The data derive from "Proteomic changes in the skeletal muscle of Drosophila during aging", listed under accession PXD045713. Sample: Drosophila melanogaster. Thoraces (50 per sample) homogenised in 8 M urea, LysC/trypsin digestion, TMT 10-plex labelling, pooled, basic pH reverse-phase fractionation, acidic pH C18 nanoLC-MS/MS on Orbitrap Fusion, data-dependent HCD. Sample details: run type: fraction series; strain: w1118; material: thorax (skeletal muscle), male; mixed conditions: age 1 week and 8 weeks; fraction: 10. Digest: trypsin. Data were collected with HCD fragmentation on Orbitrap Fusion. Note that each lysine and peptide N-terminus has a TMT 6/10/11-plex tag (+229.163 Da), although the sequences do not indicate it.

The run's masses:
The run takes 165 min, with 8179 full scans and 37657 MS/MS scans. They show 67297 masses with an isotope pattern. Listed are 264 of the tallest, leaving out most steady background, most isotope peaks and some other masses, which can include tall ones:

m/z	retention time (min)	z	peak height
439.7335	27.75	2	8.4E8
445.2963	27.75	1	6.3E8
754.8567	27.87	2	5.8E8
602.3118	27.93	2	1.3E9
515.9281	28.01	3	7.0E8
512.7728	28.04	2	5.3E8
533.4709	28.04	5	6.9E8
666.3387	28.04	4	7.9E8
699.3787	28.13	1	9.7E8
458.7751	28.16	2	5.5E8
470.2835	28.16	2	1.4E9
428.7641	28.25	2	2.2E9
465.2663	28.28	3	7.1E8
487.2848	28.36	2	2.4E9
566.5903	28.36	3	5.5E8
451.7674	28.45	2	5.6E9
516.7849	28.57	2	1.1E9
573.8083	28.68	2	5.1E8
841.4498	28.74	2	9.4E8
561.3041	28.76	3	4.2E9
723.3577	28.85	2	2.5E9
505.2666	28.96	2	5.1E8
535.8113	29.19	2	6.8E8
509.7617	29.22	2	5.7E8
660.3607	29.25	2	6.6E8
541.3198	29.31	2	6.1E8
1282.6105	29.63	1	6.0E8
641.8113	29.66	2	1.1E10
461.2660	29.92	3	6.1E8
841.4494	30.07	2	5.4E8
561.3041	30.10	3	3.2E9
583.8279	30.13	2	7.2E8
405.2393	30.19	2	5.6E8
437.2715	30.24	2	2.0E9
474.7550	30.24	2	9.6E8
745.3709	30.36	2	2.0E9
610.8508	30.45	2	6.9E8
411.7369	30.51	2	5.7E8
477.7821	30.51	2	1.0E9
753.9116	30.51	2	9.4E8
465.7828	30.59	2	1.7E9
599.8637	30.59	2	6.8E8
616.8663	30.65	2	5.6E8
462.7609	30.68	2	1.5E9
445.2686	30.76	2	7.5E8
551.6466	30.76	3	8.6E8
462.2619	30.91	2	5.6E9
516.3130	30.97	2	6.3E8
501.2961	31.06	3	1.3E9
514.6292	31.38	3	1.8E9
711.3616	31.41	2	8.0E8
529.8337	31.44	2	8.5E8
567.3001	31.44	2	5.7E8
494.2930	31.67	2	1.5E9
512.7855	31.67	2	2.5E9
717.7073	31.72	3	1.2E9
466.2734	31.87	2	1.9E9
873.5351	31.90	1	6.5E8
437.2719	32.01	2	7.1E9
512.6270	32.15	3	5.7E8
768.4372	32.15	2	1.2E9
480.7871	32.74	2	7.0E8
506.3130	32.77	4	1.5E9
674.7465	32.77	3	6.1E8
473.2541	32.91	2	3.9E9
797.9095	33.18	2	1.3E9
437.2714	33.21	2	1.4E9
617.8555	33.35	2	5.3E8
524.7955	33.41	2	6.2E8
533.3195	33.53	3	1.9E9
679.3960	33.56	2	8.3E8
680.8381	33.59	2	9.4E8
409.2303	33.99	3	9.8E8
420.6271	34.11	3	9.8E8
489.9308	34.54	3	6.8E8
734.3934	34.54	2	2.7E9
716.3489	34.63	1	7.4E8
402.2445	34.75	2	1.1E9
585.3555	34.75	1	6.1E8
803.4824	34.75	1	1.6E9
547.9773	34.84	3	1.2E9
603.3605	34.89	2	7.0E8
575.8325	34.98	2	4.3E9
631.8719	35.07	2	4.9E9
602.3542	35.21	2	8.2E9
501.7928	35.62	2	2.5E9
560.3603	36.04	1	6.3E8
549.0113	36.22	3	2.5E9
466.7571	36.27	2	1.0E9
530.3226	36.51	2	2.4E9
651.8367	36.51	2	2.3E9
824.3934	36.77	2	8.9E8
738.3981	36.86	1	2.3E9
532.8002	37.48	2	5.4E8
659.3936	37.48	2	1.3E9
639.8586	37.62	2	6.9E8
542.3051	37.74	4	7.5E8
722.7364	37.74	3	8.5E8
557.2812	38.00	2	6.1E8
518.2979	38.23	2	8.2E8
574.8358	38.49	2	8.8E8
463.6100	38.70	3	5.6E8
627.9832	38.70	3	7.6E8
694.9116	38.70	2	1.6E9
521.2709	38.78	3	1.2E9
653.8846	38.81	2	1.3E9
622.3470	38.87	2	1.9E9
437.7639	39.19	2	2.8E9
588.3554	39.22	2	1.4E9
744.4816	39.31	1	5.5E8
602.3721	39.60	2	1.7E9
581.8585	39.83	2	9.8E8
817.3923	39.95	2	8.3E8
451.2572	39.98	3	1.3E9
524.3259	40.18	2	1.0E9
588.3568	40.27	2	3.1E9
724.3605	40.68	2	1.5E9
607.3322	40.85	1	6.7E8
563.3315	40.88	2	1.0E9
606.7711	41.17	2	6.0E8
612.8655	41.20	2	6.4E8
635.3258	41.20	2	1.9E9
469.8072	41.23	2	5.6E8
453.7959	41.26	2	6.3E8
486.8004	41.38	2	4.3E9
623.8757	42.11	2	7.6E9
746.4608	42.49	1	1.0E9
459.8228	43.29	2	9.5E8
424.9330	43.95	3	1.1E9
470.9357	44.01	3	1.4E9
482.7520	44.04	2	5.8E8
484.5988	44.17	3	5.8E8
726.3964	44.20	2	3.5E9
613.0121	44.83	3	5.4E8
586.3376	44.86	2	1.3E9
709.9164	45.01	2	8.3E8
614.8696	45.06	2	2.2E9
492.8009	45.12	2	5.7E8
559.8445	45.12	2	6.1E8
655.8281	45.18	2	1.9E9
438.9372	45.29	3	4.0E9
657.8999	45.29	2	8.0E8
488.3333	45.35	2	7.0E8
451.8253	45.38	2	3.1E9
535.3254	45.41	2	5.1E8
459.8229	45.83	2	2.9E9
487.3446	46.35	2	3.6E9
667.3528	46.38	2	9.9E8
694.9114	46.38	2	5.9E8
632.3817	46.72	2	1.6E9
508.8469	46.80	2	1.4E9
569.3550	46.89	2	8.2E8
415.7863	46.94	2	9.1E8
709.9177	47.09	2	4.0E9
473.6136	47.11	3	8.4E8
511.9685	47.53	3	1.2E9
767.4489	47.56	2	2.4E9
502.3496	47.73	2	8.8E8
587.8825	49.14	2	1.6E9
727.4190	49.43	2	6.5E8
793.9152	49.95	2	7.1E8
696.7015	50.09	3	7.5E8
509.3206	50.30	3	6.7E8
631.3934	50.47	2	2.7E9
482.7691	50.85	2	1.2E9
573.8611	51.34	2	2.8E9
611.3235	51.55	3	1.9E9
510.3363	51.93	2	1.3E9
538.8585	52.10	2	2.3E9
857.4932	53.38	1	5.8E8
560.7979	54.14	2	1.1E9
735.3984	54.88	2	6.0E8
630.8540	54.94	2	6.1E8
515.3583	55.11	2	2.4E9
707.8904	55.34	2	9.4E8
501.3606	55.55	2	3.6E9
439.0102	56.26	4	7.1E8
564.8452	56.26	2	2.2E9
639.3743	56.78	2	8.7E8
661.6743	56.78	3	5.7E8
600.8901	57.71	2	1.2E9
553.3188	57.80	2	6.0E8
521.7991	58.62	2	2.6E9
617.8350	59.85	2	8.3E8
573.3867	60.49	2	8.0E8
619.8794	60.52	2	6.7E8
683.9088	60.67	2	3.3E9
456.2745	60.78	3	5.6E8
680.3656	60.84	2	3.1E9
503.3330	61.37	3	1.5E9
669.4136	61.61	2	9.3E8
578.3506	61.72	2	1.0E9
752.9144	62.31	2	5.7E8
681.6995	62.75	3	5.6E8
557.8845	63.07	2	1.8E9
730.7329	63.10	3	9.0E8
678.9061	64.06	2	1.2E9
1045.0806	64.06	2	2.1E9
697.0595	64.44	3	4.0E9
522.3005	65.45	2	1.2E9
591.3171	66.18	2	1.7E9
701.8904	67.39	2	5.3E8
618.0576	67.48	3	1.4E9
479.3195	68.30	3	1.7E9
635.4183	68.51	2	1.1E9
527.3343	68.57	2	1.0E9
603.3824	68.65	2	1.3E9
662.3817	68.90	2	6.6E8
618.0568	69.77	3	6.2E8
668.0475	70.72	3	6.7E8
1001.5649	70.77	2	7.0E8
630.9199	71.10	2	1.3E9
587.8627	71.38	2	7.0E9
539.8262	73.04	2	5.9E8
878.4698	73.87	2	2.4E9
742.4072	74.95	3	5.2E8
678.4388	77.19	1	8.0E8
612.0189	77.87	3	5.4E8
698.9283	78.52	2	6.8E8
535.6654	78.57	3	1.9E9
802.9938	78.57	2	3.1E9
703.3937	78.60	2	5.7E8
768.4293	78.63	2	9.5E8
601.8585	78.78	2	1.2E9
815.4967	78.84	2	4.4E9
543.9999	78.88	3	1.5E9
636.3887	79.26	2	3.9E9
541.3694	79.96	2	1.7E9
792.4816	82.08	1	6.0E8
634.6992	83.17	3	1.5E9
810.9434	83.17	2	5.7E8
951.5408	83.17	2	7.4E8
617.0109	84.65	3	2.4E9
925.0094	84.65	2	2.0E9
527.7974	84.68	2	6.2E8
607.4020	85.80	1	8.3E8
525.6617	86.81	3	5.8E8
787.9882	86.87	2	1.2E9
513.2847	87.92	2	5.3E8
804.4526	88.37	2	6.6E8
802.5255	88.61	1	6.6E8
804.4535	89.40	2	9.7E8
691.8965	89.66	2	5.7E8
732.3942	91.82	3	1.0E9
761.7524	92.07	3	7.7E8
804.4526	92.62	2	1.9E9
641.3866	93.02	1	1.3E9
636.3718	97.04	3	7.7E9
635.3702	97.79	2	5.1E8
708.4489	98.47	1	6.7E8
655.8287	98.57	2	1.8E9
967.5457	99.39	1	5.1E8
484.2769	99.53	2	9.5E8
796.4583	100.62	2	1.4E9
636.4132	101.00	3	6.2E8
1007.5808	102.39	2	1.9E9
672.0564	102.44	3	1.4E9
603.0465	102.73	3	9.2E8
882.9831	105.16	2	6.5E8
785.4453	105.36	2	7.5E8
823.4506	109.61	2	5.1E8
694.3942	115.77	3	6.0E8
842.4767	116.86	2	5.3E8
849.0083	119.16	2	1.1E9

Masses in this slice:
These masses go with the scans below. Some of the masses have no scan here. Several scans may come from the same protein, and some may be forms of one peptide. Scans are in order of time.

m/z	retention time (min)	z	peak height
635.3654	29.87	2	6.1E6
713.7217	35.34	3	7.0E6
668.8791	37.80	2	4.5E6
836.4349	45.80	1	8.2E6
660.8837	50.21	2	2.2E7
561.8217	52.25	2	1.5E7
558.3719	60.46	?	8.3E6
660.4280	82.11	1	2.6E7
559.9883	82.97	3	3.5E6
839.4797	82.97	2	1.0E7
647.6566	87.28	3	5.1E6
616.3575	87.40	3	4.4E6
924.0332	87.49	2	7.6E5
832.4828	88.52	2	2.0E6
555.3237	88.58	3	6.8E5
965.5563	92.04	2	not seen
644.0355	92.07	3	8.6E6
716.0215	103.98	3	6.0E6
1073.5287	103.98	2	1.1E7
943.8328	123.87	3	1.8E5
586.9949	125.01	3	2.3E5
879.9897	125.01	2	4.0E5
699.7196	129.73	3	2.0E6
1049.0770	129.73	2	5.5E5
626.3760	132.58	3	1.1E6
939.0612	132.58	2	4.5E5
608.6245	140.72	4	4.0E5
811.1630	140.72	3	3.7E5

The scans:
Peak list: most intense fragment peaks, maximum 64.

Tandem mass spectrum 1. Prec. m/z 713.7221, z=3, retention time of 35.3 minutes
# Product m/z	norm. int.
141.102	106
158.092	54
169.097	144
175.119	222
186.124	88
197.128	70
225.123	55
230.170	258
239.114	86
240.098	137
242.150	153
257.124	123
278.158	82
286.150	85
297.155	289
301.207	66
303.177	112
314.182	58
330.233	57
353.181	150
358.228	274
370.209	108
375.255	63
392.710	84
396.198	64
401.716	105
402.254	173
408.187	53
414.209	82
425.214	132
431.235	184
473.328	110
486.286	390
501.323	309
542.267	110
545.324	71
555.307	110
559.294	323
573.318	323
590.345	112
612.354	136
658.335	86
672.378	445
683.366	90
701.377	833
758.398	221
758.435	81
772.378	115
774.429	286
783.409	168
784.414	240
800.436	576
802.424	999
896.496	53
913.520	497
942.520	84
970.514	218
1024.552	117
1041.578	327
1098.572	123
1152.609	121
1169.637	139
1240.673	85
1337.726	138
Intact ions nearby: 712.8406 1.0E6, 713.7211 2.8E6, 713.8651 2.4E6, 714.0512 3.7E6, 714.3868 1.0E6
What it could be:
  QQSQTPAQQLQLQQQR - 99%
Protein: Rhomboid-4 (rho-4, Q9VYW6)
What each peak is:
- y1, 175.119
- y2, 303.177
- y3, 431.235
- y4, 559.294
- y5, 672.378
- y6, 800.436
- y7, 913.520
- y8, 1041.578
- y9, 1169.637
- y10, 1240.673
- y11, 1337.726
- b1, 358.228
- b2, 486.286
- b3, 573.318
- b4, 701.377
- b5, 802.424
- b7, 970.514
- b8, 1098.572
- y1-NH3, 158.092
- y2-NH3, 286.150
- y3-NH3, 414.209
- y4-NH3, 542.267
- y6-NH3, 783.409
- y7-NH3, 896.496
- y8-NH3, 1024.552
- y9-NH3, 1152.609
- b3-H2O, 555.307
- b4-H2O, 683.366
- b5-H2O, 784.414
- a1, 330.233
- a3, 545.324
- a5, 774.429
- a7, 942.520
- PA-CO internal, 141.102
- PA internal, 169.097
- QL internal, 242.150
- QQ internal, 257.124
- PAQ internal, 297.155
- QQL internal, 370.209
- PAQQ internal, 425.214
- cleaved tag, 230.170

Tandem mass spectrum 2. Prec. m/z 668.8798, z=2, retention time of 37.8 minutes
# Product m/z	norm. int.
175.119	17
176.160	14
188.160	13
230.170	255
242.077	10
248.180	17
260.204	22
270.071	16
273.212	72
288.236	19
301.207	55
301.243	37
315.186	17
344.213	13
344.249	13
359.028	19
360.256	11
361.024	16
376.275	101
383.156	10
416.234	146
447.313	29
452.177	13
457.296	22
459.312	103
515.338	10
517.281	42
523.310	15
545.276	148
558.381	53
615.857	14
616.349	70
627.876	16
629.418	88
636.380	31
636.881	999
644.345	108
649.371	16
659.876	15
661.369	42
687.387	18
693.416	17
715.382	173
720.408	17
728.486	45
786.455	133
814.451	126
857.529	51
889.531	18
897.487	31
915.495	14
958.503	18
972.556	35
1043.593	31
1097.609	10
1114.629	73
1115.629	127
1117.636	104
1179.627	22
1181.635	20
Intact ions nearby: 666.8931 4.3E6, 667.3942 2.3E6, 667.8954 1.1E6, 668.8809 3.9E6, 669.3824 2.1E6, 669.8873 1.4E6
What it could be:
  ADEVAVM(ox)K - 99%
Protein: Transforming acidic coiled-coil protein, isoform K (tacc, A0A0B4JD97)
What each peak is:
- y1, 376.275
- y2, 523.310
- y4, 693.416
- b1, 301.207
- b2, 416.234
- b3, 545.276
- b4, 644.345
- b5, 715.382
- b6, 814.451
- y2-CH4SO, 459.312
- y3-CH4SO, 558.381
- y4-CH4SO, 629.418
- y5-CH4SO, 728.486
- y6-CH4SO, 857.529
- y7-CH4SO, 972.556
- b7-CH4SO, 897.487
- a1, 273.212
- a3, 517.281
- a4, 616.349
- a5, 687.387
- a6, 786.455
- precursor-CH4SO(2+), 636.881
- precursor-H2O(2+), 659.876
- cleaved tag, 230.170

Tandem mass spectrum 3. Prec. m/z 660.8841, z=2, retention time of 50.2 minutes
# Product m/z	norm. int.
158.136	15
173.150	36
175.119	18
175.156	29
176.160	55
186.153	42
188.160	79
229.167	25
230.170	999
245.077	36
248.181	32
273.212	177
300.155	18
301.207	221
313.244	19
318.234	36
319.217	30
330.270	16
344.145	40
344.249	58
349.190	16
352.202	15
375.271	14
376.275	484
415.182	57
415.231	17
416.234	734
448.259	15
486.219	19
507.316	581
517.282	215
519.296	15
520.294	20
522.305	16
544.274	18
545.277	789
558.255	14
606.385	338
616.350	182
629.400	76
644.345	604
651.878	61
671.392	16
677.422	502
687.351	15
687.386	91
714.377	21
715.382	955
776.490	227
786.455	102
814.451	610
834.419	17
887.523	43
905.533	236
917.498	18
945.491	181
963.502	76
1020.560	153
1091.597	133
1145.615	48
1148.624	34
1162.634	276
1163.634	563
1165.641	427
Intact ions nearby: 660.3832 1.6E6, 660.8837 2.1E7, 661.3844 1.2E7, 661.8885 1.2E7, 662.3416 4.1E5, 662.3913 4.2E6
Compared with scan 2, the neutral mass is about 15.99 Da lighter. Recurring here: scan 2's b1, b2, b3, b4, b5, b6 and y1. Shifted by that mass: scan 2's y2 to 507.316, y4 to 677.422.
What it could be:
  ADEVAVMK - 99%
Protein: Transforming acidic coiled-coil protein, isoform K (tacc, A0A0B4JD97)
What each peak is:
- y1, 376.275
- y2, 507.316
- y3, 606.385
- y4, 677.422
- y5, 776.490
- y6, 905.533
- y7, 1020.560
- b1, 301.207
- b2, 416.234
- b3, 545.277
- b4, 644.345
- b5, 715.382
- b6, 814.451
- b7, 945.491
- y6-H2O, 887.523
- a1, 273.212
- a3, 517.282
- a4, 616.350
- a5, 687.386
- a6, 786.455
- a7, 917.498
- precursor-H2O(2+), 651.878
- DE internal, 245.077
- EVA internal, 300.155
- DEV internal, 344.145
- DEVA internal, 415.182
- cleaved tag, 230.170

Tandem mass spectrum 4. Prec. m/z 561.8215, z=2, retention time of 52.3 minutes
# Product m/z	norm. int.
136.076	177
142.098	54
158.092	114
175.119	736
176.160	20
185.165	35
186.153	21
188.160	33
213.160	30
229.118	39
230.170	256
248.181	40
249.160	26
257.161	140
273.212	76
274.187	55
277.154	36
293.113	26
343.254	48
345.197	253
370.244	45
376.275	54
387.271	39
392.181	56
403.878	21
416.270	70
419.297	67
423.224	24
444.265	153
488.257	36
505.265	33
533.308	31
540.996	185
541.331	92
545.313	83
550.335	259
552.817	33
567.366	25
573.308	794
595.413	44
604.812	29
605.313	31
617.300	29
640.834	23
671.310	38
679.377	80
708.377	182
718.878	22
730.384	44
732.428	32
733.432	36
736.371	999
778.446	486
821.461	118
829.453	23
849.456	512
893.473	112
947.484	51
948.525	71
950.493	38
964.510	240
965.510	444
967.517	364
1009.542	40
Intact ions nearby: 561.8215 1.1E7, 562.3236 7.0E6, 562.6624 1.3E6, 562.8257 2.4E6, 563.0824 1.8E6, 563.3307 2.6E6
What it could be:
  DVEYLVR - 99%
Protein: D-aminoacyl-tRNA deacylase (Dtd, Q9VGP0)
What each peak is:
- y1, 175.119
- y2, 274.187
- y3, 387.271
- y4, 550.335
- y5, 679.377
- y6, 778.446
- b1, 345.197
- b2, 444.265
- b3, 573.308
- b4, 736.371
- b5, 849.456
- b6, 948.525
- y1-NH3, 158.092
- y2-NH3, 257.161
- y3-NH3, 370.244
- y4-NH3, 533.308
- a2, 416.270
- a3, 545.313
- a4, 708.377
- a5, 821.461
- precursor-H2O(2+), 552.817
- LV-CO internal, 185.165
- LV internal, 213.160
- VE internal, 229.118
- YL-CO internal, 249.160
- YL internal, 277.154
- EY internal, 293.113
- VEY internal, 392.181
- VEYL internal, 505.265
- imm. Y, 136.076
- cleaved tag, 230.170
Another precursor seems to contribute: LIRPM(ox)VLEQGQR/3 at m/z 562.33, with y4 488.257, y5 617.300, y6 730.384, y7 829.453

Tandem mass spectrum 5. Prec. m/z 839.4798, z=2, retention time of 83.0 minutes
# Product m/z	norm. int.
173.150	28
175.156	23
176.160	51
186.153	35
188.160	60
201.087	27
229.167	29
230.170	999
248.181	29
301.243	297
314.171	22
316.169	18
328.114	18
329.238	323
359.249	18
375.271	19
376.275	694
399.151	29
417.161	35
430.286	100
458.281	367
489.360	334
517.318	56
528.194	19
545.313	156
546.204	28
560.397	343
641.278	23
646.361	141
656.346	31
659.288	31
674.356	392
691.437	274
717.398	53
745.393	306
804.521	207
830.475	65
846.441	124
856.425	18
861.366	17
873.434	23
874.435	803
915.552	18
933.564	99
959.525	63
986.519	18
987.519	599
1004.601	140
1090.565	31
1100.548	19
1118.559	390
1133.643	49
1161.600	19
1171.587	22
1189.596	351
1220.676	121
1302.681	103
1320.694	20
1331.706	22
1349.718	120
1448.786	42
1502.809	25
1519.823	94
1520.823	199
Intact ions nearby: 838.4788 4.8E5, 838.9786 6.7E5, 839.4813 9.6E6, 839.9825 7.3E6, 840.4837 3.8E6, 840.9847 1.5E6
What it could be:
  VESEAELMAIK - 99%
Protein: Probable peptidyl-tRNA hydrolase 2 (CG1307, O97067)
What each peak is:
- y1, 376.275
- y2, 489.360
- y3, 560.397
- y4, 691.437
- y5, 804.521
- y6, 933.564
- y7, 1004.601
- y8, 1133.643
- y9, 1220.676
- y10, 1349.718
- b1, 329.238
- b2, 458.281
- b3, 545.313
- b4, 674.356
- b5, 745.393
- b6, 874.435
- b7, 987.519
- b8, 1118.559
- b9, 1189.596
- b10, 1302.681
- y1-NH3, 359.249
- y6-H2O, 915.552
- y10-H2O, 1331.706
- b4-H2O, 656.346
- b6-H2O, 856.425
- b8-H2O, 1100.548
- b9-H2O, 1171.587
- a1, 301.243
- a2, 430.286
- a3, 517.318
- a4, 646.361
- a5, 717.398
- a6, 846.441
- a7, 959.525
- a8, 1090.565
- a9, 1161.600
- precursor-H2O(2+), 830.475
- EA internal, 201.087
- AEL internal, 314.171
- LMA internal, 316.169
- ESEA internal, 417.161
- cleaved tag, 230.170

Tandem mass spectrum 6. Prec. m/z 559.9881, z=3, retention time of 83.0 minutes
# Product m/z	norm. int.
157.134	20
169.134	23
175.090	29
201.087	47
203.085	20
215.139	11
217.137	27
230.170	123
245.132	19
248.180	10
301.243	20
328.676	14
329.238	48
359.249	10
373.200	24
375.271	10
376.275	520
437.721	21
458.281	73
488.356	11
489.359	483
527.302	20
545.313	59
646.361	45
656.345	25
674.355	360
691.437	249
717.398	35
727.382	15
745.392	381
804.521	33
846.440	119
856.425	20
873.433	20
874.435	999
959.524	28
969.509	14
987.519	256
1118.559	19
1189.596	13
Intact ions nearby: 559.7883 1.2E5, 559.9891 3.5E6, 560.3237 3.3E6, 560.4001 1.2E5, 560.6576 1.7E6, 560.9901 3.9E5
The same neutral mass as scan 5, in a different charge state and at about the same time. Recurring here: scan 5's b6, b7, b8, b9, y1, y2, y4 and y5.
What it could be:
  VESEAELMAIK - 99%
Protein: Probable peptidyl-tRNA hydrolase 2 (CG1307, O97067)
What each peak is:
- y1, 376.275
- y2, 489.359
- y4, 691.437
- y5, 804.521
- b1, 329.238
- b2, 458.281
- b3, 545.313
- b4, 674.355
- b5, 745.392
- b6, 874.435
- b7, 987.519
- b8, 1118.559
- b9, 1189.596
- y1-NH3, 359.249
- b3-H2O, 527.302
- b4-H2O, 656.345
- b5-H2O, 727.382
- b6-H2O, 856.425
- b7-H2O, 969.509
- a1, 301.243
- a4, 646.361
- a5, 717.398
- a6, 846.440
- a7, 959.524
- MA-CO internal, 175.090
- EA internal, 201.087
- MA internal, 203.085
- LM-CO internal, 217.137
- LM internal, 245.132
- cleaved tag, 230.170

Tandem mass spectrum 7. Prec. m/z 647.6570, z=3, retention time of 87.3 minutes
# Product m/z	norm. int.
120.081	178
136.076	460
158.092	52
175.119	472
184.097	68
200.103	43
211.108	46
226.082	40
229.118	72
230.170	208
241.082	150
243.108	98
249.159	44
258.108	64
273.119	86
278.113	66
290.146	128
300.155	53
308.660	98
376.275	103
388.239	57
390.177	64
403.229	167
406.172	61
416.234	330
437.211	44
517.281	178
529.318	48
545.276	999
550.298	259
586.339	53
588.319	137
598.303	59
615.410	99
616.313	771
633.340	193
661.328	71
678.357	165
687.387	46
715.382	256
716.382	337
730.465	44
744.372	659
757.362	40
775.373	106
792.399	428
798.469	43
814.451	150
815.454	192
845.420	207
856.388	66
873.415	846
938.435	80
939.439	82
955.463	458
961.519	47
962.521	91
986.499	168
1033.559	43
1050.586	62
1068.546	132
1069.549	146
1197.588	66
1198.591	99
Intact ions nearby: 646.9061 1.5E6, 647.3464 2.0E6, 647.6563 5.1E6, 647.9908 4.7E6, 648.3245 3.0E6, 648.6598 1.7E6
What it could be:
  GEEAQELYNQFLDR - 99%
Protein: D-aminoacyl-tRNA deacylase (Dtd, Q9VGP0)
What each peak is:
- y1, 175.119
- y2, 290.146
- y3, 403.229
- y4, 550.298
- y5, 678.357
- y6, 792.399
- y7, 955.463
- y8, 1068.546
- y9, 1197.588
- b2, 416.234
- b3, 545.276
- b4, 616.313
- b5, 744.372
- b6, 873.415
- b7, 986.499
- y1-NH3, 158.092
- y2-NH3, 273.119
- y5-NH3, 661.328
- y6-NH3, 775.373
- y7-NH3, 938.435
- b4-H2O, 598.303
- b6-NH3, 856.388
- a2, 388.239
- a3, 517.281
- a4, 588.319
- a5, 716.382
- a6, 845.420
- AQ internal, 200.103
- LD internal, 229.118
- NQ internal, 243.108
- QE internal, 258.108
- YN internal, 278.113
- NQF internal, 390.177
- YNQ internal, 406.172
- imm. F, 120.081
- imm. Y, 136.076
- cleaved tag, 230.170
- y7-NH3+i, 939.439
- y8+i, 1069.549

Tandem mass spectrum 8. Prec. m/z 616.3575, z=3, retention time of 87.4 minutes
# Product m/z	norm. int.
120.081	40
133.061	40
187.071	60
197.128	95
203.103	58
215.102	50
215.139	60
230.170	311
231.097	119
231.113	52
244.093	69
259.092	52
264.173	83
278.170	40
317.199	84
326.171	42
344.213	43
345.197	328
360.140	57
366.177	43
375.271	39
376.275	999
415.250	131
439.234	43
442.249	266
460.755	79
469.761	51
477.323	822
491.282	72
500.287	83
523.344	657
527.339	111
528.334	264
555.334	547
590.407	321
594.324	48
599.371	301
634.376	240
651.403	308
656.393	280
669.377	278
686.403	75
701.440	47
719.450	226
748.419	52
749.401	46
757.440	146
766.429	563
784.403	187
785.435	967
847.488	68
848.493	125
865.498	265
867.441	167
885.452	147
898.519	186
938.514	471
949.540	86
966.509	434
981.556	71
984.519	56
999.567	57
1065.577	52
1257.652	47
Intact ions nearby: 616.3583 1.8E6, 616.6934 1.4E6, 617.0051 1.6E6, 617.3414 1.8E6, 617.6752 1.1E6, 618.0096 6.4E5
What it could be:
  NALAGEITEEITK - 99%
Protein: IP06402p (Dmel\CG10581, Q9VP84)
What each peak is:
- y1, 376.275
- y2, 477.323
- y3, 590.407
- y4, 719.450
- y5, 848.493
- y6, 949.540
- b1, 344.213
- b2, 415.250
- b3, 528.334
- b4, 599.371
- b5, 656.393
- b6, 785.435
- b7, 898.519
- b8, 999.567
- b10, 1257.652
- y4-H2O, 701.440
- b8-H2O, 981.556
- a6, 757.440
- GE internal, 187.071
- IT-H2O internal, 197.128
- TE-CO internal, 203.103
- IT internal, 215.139
- TE internal, 231.097
- EE internal, 259.092
- TEE internal, 360.140
- cleaved tag, 230.170
Another precursor seems to contribute: DPLNDTVVDQFK/3 at m/z 617.01, with b2 442.249, y2 523.344, b3 555.334, y3 651.403, b4 669.377, y4 766.429, b5 784.403, y5 865.498, b6 885.452, b7 984.519

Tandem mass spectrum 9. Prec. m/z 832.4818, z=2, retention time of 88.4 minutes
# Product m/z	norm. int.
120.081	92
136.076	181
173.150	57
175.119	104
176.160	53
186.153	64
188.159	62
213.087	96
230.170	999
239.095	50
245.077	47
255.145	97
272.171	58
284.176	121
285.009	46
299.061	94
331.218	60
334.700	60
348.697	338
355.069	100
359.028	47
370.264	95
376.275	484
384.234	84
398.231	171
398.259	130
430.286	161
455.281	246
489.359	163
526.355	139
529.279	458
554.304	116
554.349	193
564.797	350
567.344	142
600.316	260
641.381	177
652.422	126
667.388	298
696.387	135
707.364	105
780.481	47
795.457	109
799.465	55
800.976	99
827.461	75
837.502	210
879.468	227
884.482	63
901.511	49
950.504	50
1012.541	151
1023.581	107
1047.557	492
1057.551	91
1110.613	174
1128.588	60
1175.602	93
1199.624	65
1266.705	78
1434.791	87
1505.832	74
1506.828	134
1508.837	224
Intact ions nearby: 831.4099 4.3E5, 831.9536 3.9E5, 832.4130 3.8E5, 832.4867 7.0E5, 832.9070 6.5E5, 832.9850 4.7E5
What it could be:
  PAGVSWGQYLK - 99%
Protein: Ubiquinol-cytochrome c reductase complex assembly factor 6 (sloth2, B7Z0X7)
What each peak is:
- y1, 376.275
- y2, 489.359
- y3, 652.422
- y4, 780.481
- y5, 837.502
- y6, 1023.581
- y7, 1110.613
- y9, 1266.705
- b2, 398.259
- b3, 455.281
- b4, 554.349
- b5, 641.381
- b6, 827.461
- b7, 884.482
- b8, 1012.541
- b9, 1175.602
- a2, 370.264
- a4, 526.355
- a6, 799.465
- imm. Y, 136.076
- cleaved tag, 230.170

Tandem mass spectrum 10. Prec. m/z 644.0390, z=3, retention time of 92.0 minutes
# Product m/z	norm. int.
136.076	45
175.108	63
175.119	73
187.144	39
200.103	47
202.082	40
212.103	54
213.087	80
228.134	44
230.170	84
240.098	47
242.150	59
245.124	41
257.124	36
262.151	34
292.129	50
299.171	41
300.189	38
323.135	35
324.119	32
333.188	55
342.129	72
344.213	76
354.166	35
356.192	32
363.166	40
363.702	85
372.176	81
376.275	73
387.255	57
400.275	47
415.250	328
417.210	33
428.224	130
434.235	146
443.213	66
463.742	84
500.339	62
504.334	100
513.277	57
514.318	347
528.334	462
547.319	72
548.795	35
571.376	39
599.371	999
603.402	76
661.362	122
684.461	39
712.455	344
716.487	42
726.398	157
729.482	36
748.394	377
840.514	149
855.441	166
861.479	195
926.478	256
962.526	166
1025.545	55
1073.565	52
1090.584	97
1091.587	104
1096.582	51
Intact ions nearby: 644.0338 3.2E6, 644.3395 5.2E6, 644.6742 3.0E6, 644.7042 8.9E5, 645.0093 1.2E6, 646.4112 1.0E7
What it could be:
  NAIALQQTLSNITASR - 90%
Protein: Exocyst complex component 4 (Sec8, Q9VNH6)
What each peak is:
- y1, 175.119
- y2, 262.151
- y3, 333.188
- y4, 434.235
- y5, 547.319
- y6, 661.362
- y7, 748.394
- y8, 861.479
- y9, 962.526
- y10, 1090.584
- b1, 344.213
- b2, 415.250
- b3, 528.334
- b4, 599.371
- b5, 712.455
- b6, 840.514
- y2-NH3, 245.124
- y4-NH3, 417.210
- y10-NH3, 1073.565
- a2, 387.255
- a3, 500.339
- a4, 571.376
- a5, 684.461
- SN internal, 202.082
- NI internal, 228.134
- LQ internal, 242.150
- QQ internal, 257.124
- cleaved tag, 230.170
- y10+i, 1091.587

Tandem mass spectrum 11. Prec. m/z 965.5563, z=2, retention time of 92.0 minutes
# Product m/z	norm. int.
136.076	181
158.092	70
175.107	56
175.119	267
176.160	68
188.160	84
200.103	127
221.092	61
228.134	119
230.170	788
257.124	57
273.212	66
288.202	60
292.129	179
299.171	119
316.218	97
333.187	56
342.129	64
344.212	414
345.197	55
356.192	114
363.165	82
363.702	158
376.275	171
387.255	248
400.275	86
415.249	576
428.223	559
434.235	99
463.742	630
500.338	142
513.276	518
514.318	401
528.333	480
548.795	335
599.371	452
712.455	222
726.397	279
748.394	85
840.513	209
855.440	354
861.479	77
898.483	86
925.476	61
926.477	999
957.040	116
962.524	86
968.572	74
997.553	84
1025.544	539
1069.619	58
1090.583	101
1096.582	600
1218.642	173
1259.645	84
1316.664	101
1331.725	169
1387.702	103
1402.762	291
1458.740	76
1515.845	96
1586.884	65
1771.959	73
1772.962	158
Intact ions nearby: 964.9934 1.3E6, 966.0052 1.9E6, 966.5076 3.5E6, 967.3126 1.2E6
Same neutral mass as scan 10, at another charge and at about the same time. The peaks in common include scan 10's b6, y1, y3, y4, y7, y8, y9 and y10.
What it could be:
  NAIALQQTLSNITASR - 90%
Protein: Exocyst complex component 4 (Sec8, Q9VNH6)
What each peak is:
- y1, 175.119
- y3, 333.187
- y4, 434.235
- y7, 748.394
- y8, 861.479
- y9, 962.524
- y10, 1090.583
- y11, 1218.642
- y12, 1331.725
- y13, 1402.762
- y14, 1515.845
- y15, 1586.884
- b1, 344.212
- b2, 415.249
- b3, 528.333
- b4, 599.371
- b5, 712.455
- b6, 840.513
- b7, 968.572
- b8, 1069.619
- y1-NH3, 158.092
- a1, 316.218
- a2, 387.255
- a3, 500.338
- precursor-NH3(2+), 957.040
- cleaved tag, 230.170

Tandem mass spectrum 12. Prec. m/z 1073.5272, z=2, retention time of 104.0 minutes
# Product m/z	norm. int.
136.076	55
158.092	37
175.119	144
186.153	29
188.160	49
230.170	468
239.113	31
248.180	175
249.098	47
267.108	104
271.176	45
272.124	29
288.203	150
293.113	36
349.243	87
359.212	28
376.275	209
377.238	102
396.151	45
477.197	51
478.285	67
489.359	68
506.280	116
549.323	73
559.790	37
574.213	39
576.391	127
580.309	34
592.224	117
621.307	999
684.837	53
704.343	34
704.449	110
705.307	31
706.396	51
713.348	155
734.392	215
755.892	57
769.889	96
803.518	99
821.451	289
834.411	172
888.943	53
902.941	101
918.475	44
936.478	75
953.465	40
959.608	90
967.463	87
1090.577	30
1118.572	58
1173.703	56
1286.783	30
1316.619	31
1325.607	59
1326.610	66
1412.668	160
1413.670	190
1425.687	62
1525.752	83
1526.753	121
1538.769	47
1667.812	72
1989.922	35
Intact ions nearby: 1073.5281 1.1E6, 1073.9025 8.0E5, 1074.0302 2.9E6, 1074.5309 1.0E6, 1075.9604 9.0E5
What it could be:
  FEDIPSYEDLQYELR - 99%
Protein: RH54067p (CG9498, Q8SXE7)
What each peak is:
- y1, 175.119
- y2, 288.203
- y4, 580.309
- y6, 821.451
- y7, 936.478
- y11, 1412.668
- y12, 1525.752
- b1, 377.238
- b2, 506.280
- b3, 621.307
- b4, 734.392
- b6, 918.475
- b9, 1325.607
- y1-NH3, 158.092
- y2-NH3, 271.176
- a1, 349.243
- a2, 478.285
- a4, 706.396
- YE internal, 293.113
- PSYE internal, 477.197
- PSYED internal, 592.224
- PSYEDL internal, 705.307
- imm. Y, 136.076
- cleaved tag, 230.170
- b9+i, 1326.610
- y11+i, 1413.670
- y12+i, 1526.753

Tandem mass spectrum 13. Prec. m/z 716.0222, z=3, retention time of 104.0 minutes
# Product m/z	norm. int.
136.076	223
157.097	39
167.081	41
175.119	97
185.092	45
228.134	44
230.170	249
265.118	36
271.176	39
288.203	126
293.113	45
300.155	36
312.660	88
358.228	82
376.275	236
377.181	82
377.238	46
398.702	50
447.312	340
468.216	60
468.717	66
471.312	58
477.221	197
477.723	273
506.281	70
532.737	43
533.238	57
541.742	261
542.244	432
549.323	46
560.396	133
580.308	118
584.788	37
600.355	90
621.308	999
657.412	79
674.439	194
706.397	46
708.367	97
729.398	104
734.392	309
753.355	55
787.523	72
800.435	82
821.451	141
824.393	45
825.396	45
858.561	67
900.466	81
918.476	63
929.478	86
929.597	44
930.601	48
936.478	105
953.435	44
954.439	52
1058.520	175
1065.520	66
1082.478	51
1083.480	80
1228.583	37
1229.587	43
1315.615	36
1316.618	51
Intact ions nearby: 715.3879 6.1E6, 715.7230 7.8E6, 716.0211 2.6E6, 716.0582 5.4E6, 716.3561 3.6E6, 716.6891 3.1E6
Same neutral mass as scan 12, at another charge and at about the same time. Shared peaks include that scan's b3, b4, b6, y1, y2, y4, y6 and y7.
What it could be:
  FEDIPSYEDLQYELR - 99%
Protein: RH54067p (CG9498, Q8SXE7)
What each peak is:
- y1, 175.119
- y2, 288.203
- y4, 580.308
- y5, 708.367
- y6, 821.451
- y7, 936.478
- y8, 1065.520
- y9, 1228.583
- y10, 1315.615
- b1, 377.238
- b2, 506.281
- b3, 621.308
- b4, 734.392
- b6, 918.476
- y2-NH3, 271.176
- b6-H2O, 900.466
- a4, 706.397
- imm. Y, 136.076
- cleaved tag, 230.170
- y9+i, 1229.587
- y10+i, 1316.618

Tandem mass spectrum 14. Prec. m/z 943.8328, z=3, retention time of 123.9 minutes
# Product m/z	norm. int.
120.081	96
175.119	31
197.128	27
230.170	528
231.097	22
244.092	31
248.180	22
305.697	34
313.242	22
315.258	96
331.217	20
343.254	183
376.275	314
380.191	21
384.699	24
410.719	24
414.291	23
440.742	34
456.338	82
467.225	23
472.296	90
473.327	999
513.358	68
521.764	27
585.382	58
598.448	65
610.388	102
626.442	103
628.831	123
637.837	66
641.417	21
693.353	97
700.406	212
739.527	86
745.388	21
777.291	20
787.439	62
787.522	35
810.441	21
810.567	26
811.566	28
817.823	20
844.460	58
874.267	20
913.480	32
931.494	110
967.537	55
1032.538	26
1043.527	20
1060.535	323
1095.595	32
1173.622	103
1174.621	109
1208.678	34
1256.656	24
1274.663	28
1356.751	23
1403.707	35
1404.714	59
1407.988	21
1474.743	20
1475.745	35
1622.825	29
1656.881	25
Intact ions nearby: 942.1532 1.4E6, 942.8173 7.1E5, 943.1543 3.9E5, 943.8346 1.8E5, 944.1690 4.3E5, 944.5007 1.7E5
What it could be:
  LEIDSGSELTEAFLQDELHPK - 99%
Protein: Twinfilin (twf, Q9VFM9)
What each peak is:
- y1, 376.275
- y2, 473.327
- y3, 610.388
- y3(2+), 305.697
- y6, 967.537
- y7, 1095.595
- y8, 1208.678
- y12, 1656.881
- b1, 343.254
- b2, 472.296
- b3, 585.382
- b4, 700.406
- b5, 787.439
- b6, 844.460
- b7, 931.494
- b8, 1060.535
- b9, 1173.622
- b10, 1274.663
- b11, 1403.707
- b12, 1474.743
- b7-H2O, 913.480
- b10-H2O, 1256.656
- a1, 315.258
- a8, 1032.538
- TE internal, 231.097
- QD internal, 244.092
- ELH internal, 380.191
- imm. F, 120.081
- cleaved tag, 230.170
- b9+i, 1174.621
- b11+i, 1404.714
- b12+i, 1475.745

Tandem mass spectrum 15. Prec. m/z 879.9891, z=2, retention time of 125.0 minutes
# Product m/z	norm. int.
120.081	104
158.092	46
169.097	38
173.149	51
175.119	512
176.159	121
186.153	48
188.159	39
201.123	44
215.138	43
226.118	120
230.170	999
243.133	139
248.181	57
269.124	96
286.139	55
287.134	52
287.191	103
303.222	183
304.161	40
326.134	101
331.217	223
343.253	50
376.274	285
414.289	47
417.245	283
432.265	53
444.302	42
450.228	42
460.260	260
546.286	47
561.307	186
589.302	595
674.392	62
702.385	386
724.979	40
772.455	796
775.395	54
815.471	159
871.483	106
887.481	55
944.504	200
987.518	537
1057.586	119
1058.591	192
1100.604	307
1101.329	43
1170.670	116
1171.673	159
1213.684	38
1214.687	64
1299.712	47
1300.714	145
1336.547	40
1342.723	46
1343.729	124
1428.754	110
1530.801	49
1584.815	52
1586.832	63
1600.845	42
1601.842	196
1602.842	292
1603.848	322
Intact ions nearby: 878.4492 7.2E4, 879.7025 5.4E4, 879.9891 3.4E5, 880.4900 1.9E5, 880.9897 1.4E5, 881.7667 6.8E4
What it could be:
  TEEILGDLLEIER - 99%
Protein: Cleavage and polyadenylation specificity factor subunit 1 (Cpsf160, Q9V726)
What each peak is:
- y1, 175.119
- y2, 304.161
- y3, 417.245
- y4, 546.286
- y6, 772.455
- y7, 887.481
- y8, 944.504
- y9, 1057.586
- y10, 1170.670
- y11, 1299.712
- y12, 1428.754
- b1, 331.217
- b2, 460.260
- b3, 589.302
- b4, 702.385
- b5, 815.471
- b7, 987.518
- b8, 1100.604
- b9, 1213.684
- b10, 1342.723
- y1-NH3, 158.092
- y2-NH3, 287.134
- a1, 303.222
- a2, 432.265
- a3, 561.307
- a4, 674.392
- EI-CO internal, 215.138
- EI internal, 243.133
- LGD internal, 286.139
- cleaved tag, 230.170
- y10+i, 1171.673

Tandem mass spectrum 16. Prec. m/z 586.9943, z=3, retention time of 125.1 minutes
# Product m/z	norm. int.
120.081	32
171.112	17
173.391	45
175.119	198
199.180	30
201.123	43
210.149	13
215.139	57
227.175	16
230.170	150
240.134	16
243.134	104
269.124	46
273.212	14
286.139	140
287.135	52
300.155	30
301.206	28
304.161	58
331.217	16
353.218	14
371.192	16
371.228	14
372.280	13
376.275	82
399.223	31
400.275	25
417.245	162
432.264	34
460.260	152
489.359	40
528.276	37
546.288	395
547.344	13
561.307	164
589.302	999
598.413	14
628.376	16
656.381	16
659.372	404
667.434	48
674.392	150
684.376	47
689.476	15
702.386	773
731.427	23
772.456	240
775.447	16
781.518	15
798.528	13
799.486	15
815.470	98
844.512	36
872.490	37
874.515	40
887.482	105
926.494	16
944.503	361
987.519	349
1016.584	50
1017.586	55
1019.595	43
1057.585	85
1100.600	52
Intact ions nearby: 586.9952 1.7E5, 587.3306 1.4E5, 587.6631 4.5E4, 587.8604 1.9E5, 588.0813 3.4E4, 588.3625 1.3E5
The same neutral mass as scan 15, at another charge and at about the same time. The peaks in common include scan 15's y1, y2, y3, y4, y6, y7, y8 and y9.
What it could be:
  TEEILGDLLEIER - 99%
Protein: Cleavage and polyadenylation specificity factor subunit 1 (Cpsf160, Q9V726)
What each peak is:
- y1, 175.119
- y2, 304.161
- y3, 417.245
- y4, 546.288
- y5, 659.372
- y6, 772.456
- y7, 887.482
- y8, 944.503
- y9, 1057.585
- b1, 331.217
- b2, 460.260
- b3, 589.302
- b4, 702.386
- b5, 815.470
- b6, 872.490
- b7, 987.519
- b8, 1100.600
- y2-NH3, 287.135
- y4-H2O, 528.276
- y8-H2O, 926.494
- b4-H2O, 684.376
- a2, 432.264
- a3, 561.307
- a4, 674.392
- LG internal, 171.112
- IL-CO internal, 199.180
- EI-CO internal, 215.139
- IL internal, 227.175
- EI internal, 243.134
- LGD internal, 286.139
- ILGD internal, 399.223
- cleaved tag, 230.170

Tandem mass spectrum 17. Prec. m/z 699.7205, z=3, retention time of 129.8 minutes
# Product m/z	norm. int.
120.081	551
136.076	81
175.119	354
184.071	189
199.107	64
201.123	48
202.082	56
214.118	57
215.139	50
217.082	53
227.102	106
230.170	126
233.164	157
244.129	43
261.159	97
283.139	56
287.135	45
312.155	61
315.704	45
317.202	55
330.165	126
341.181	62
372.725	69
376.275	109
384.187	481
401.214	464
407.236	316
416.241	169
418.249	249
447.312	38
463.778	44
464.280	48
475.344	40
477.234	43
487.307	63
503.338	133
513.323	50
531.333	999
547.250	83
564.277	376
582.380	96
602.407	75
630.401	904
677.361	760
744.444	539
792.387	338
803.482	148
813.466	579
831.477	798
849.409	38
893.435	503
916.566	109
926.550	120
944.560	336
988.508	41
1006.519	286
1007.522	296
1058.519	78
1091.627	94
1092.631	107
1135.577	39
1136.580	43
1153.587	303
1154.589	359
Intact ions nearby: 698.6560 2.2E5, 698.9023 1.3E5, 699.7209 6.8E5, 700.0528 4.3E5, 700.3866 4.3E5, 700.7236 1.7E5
What it could be:
  STLVNSLFLTDLYPER - 99%
Protein: Septin-1 (Septin1, P42207)
What each peak is:
- y1, 175.119
- y3, 401.214
- y4, 564.277
- y5, 677.361
- y6, 792.387
- y7, 893.435
- y8, 1006.519
- y9, 1153.587
- b1, 317.202
- b2, 418.249
- b3, 531.333
- b4, 630.401
- b5, 744.444
- b6, 831.477
- b7, 944.560
- b8, 1091.627
- y2-NH3, 287.135
- y3-NH3, 384.187
- y4-NH3, 547.250
- y8-H2O, 988.508
- y9-H2O, 1135.577
- b3-H2O, 513.323
- b6-H2O, 813.466
- b7-H2O, 926.550
- a3, 503.338
- a4, 602.407
- a6, 803.482
- a7, 916.566
- NS-H2O internal, 184.071
- PE-CO internal, 199.107
- SL internal, 201.123
- NS internal, 202.082
- VN internal, 214.118
- TL internal, 215.139
- TD internal, 217.082
- PE internal, 227.102
- LF-CO internal, 233.164
- LF internal, 261.159
- LTD-H2O internal, 312.155
- LTD internal, 330.165
- FLTD internal, 477.234
- imm. F, 120.081
- imm. Y, 136.076
- cleaved tag, 230.170
- y8+i, 1007.522
- b8+i, 1092.631
- y9-H2O+i, 1136.580
- y9+i, 1154.589

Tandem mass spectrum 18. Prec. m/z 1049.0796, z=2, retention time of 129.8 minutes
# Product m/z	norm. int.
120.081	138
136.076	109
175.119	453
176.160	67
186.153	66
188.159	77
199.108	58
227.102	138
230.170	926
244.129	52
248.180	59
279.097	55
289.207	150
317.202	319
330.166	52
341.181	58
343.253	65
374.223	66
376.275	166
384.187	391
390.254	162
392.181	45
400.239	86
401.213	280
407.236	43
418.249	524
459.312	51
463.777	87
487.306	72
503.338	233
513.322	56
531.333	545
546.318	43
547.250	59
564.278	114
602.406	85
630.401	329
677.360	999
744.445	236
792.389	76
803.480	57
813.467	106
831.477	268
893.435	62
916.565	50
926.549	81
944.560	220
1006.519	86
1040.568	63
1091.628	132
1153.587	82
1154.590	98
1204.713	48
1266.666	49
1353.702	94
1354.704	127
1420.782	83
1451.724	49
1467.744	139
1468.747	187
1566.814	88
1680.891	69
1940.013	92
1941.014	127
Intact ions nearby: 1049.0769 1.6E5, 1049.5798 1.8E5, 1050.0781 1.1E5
Same neutral mass as scan 17, at another charge and at about the same time. Recurring here: scan 17's y1, y3, y4, y5, y6, y7, y8 and y9.
What it could be:
  STLVNSLFLTDLYPER - 99%
Protein: Septin-1 (Septin1, P42207)
What each peak is:
- y1, 175.119
- y3, 401.213
- y4, 564.278
- y5, 677.360
- y6, 792.389
- y7, 893.435
- y8, 1006.519
- y9, 1153.587
- y10, 1266.666
- y11, 1353.702
- y12, 1467.744
- y13, 1566.814
- b1, 317.202
- b2, 418.249
- b3, 531.333
- b4, 630.401
- b5, 744.445
- b6, 831.477
- b7, 944.560
- b8, 1091.628
- b9, 1204.713
- b11, 1420.782
- y3-NH3, 384.187
- y4-NH3, 547.250
- b2-H2O, 400.239
- b3-H2O, 513.322
- b6-H2O, 813.467
- b7-H2O, 926.549
- a1, 289.207
- a2, 390.254
- a3, 503.338
- a4, 602.406
- a6, 803.480
- a7, 916.565
- precursor-NH3(2+), 1040.568
- PE-CO internal, 199.108
- PE internal, 227.102
- LTD internal, 330.166
- DLY internal, 392.181
- imm. F, 120.081
- imm. Y, 136.076
- cleaved tag, 230.170
- y9+i, 1154.590
- y11+i, 1354.704
- y12+i, 1468.747

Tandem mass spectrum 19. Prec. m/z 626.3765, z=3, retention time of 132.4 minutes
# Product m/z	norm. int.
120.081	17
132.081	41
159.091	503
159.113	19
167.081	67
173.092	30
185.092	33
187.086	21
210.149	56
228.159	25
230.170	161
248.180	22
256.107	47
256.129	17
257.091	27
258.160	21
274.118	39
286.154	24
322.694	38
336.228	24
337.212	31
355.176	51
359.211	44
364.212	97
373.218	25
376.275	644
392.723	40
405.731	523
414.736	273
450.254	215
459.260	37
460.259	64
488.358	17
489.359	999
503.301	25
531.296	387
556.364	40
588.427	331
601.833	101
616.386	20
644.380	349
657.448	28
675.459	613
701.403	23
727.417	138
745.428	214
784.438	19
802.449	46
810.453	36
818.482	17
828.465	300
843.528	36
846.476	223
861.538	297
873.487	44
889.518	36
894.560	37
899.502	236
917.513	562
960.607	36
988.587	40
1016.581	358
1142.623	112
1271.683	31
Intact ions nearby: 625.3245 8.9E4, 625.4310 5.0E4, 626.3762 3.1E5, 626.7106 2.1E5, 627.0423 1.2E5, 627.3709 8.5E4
What it could be:
  ETALTTAVWSVLK - 99%
Protein: Mitoguardin (Miga, Q9W3F7)
What each peak is:
- y1, 376.275
- y2, 489.359
- y3, 588.427
- y4, 675.459
- y5, 861.538
- y6, 960.607
- b1, 359.211
- b2, 460.259
- b3, 531.296
- b4, 644.380
- b5, 745.428
- b6, 846.476
- b7, 917.513
- b8, 1016.581
- y4-H2O, 657.448
- y5-H2O, 843.528
- b5-H2O, 727.417
- b6-H2O, 828.465
- b7-H2O, 899.502
- b10-H2O, 1271.683
- a3, 503.301
- a4, 616.386
- a6, 818.482
- a7, 889.518
- a8, 988.587
- TA internal, 173.092
- WS-H2O internal, 256.107
- VW-CO internal, 258.160
- WS internal, 274.118
- VW internal, 286.154
- imm. W, 159.091
- cleaved tag, 230.170

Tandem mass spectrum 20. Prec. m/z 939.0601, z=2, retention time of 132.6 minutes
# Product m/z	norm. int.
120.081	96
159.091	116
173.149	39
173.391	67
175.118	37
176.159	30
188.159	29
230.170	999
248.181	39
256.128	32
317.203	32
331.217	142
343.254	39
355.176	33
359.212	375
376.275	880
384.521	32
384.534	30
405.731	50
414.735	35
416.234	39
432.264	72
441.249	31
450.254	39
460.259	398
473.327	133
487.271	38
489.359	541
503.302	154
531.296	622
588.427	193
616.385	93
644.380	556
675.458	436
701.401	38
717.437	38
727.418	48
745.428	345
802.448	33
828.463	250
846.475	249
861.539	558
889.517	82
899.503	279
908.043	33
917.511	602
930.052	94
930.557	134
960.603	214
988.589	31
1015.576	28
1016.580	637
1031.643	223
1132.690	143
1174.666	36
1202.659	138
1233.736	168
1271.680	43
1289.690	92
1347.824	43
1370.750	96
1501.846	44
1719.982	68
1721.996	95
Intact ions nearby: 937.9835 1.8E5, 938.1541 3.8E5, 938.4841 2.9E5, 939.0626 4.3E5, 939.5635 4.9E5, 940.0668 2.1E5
Same neutral mass as scan 19, in a different charge state and at about the same time. Shared peaks include scan 19's b7, b8, y1, y2, y3, y4, y5 and y6.
What it could be:
  ETALTTAVWSVLK - 99%
Protein: Mitoguardin (Miga, Q9W3F7)
What each peak is:
- y1, 376.275
- y2, 489.359
- y3, 588.427
- y4, 675.458
- y5, 861.539
- y6, 960.603
- y7, 1031.643
- y8, 1132.690
- y9, 1233.736
- b1, 359.212
- b2, 460.259
- b3, 531.296
- b4, 644.380
- b5, 745.428
- b6, 846.475
- b7, 917.511
- b8, 1016.580
- b9, 1202.659
- b10, 1289.690
- b12, 1501.846
- b5-H2O, 727.418
- b6-H2O, 828.463
- b7-H2O, 899.503
- b10-H2O, 1271.680
- b11-H2O, 1370.750
- a1, 331.217
- a2, 432.264
- a3, 503.302
- a4, 616.385
- a5, 717.437
- a7, 889.517
- a8, 988.589
- a9, 1174.666
- precursor-H2O(2+), 930.052
- imm. W, 159.091
- cleaved tag, 230.170
- precursor-H2O(2+)+i, 930.557

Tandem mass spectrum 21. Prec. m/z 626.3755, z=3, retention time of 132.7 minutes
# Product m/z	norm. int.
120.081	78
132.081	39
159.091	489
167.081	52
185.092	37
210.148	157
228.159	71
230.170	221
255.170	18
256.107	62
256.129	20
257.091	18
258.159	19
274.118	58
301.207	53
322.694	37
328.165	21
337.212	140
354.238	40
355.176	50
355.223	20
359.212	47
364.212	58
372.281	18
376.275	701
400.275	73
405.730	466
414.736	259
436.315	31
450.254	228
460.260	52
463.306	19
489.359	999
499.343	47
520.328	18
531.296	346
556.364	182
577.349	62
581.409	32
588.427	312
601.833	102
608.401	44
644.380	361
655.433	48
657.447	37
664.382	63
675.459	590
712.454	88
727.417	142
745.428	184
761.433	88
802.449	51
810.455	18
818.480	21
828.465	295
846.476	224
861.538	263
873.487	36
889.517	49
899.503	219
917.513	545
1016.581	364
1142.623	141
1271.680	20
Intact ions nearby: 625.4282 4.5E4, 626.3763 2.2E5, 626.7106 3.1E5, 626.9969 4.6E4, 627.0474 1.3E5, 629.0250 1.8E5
Same neutral mass as scan 20, in a different charge state and at about the same time. Shared peaks include scan 20's b6, b7, b8, y1, y2, y3, y4 and y5.
What it could be:
  ETALTTAVWSVLK - 99%
Protein: Mitoguardin (Miga, Q9W3F7)
What each peak is:
- y1, 376.275
- y2, 489.359
- y3, 588.427
- y4, 675.459
- y5, 861.538
- b1, 359.212
- b2, 460.260
- b3, 531.296
- b4, 644.380
- b5, 745.428
- b6, 846.476
- b7, 917.513
- b8, 1016.581
- y4-H2O, 657.447
- b5-H2O, 727.417
- b6-H2O, 828.465
- b7-H2O, 899.503
- b10-H2O, 1271.680
- a6, 818.480
- a7, 889.517
- WS-H2O internal, 256.107
- WS internal, 274.118
- imm. W, 159.091
- cleaved tag, 230.170

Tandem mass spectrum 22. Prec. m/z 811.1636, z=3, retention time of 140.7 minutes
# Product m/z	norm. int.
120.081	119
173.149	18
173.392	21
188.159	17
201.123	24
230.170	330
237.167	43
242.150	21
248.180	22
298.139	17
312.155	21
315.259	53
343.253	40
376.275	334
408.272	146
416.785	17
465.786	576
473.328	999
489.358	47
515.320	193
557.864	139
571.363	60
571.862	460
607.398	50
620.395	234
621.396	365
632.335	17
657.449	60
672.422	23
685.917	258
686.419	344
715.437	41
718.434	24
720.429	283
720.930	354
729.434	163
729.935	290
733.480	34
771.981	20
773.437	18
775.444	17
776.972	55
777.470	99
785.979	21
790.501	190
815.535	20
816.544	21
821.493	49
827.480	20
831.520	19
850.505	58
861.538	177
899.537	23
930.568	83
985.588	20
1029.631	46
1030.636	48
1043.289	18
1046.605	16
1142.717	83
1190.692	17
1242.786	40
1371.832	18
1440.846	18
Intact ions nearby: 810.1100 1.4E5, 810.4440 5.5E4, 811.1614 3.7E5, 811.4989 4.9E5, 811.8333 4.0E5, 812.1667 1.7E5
What it could be:
  LKDDVLVESIAGLFPK - 99%
Protein: Pre-mRNA-splicing factor CWC22 homolog (ncm, Q9VJ87)
What each peak is:
- y1, 376.275
- y2, 473.328
- y2(2+), 237.167
- y3, 620.395
- y4, 733.480
- y5, 790.501
- y6, 861.538
- y9, 1190.692
- b1, 343.253
- b3, 815.535
- b3(2+), 408.272
- b4, 930.568
- b4(2+), 465.786
- b5, 1029.631
- b5(2+), 515.320
- b6, 1142.717
- b6(2+), 571.862
- b7(2+), 621.396
- b8(2+), 685.917
- b9(2+), 729.434
- b10(2+), 785.979
- b11(2+), 821.493
- b9-H2O(2+), 720.429
- b10-H2O(2+), 776.972
- a1, 315.259
- SI internal, 201.123
- IAG internal, 242.150
- imm. F, 120.081
- cleaved tag, 230.170
- b8(2+)+i, 686.419
- b9-H2O(2+)+i, 720.930
- b10-H2O(2+)+i, 777.470
- b5+i, 1030.636

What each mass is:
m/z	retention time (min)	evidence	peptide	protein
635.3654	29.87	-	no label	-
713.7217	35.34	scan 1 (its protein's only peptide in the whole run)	QQSQTPAQQLQLQQQR	rho-4 (rests on one peptide)
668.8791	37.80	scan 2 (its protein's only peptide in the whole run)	ADEVAVM(ox)K	tacc (rests on one peptide)
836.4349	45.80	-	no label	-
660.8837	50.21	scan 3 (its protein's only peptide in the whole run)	ADEVAVMK	tacc (rests on one peptide)
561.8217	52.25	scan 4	DVEYLVR	Dtd
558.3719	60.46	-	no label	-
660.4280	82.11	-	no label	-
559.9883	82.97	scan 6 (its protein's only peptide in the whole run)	VESEAELMAIK	CG1307 (rests on one peptide)
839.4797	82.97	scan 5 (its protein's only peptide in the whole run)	VESEAELMAIK	CG1307 (rests on one peptide)
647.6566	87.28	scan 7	GEEAQELYNQFLDR	Dtd
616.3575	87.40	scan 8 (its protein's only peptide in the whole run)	NALAGEITEEITK	IP06402p (Q9VP84) (rests on one peptide)
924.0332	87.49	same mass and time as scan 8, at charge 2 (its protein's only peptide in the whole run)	NALAGEITEEITK	IP06402p (Q9VP84) (rests on one peptide)
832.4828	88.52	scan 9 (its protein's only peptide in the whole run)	PAGVSWGQYLK	sloth2 (rests on one peptide)
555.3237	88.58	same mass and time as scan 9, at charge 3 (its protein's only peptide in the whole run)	PAGVSWGQYLK	sloth2 (rests on one peptide)
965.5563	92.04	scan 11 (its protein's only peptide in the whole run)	NAIALQQTLSNITASR	Sec8 (rests on one peptide)
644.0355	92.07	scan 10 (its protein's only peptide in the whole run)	NAIALQQTLSNITASR	Sec8 (rests on one peptide)
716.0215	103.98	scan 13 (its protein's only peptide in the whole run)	FEDIPSYEDLQYELR	RH54067p (Q8SXE7) (rests on one peptide)
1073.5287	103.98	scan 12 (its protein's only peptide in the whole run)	FEDIPSYEDLQYELR	RH54067p (Q8SXE7) (rests on one peptide)
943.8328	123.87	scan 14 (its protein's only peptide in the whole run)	LEIDSGSELTEAFLQDELHPK	twf (rests on one peptide)
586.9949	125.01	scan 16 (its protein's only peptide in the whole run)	TEEILGDLLEIER	Cpsf160 (rests on one peptide)
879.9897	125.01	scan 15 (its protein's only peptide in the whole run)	TEEILGDLLEIER	Cpsf160 (rests on one peptide)
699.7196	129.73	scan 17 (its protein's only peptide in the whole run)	STLVNSLFLTDLYPER	Septin1 (rests on one peptide)
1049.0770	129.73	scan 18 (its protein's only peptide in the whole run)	STLVNSLFLTDLYPER	Septin1 (rests on one peptide)
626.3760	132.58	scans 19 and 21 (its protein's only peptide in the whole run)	ETALTTAVWSVLK	Miga (rests on one peptide)
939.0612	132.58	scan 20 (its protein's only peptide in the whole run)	ETALTTAVWSVLK	Miga (rests on one peptide)
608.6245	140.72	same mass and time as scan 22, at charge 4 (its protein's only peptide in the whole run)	LKDDVLVESIAGLFPK	ncm (rests on one peptide)
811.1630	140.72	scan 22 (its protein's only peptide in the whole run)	LKDDVLVESIAGLFPK	ncm (rests on one peptide)

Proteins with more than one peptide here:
- Scans 4 and 7: 2 peptides of D-aminoacyl-tRNA deacylase (Dtd, Q9VGP0). These scans cover residues 41-47 and 98-111 of its 158 residues.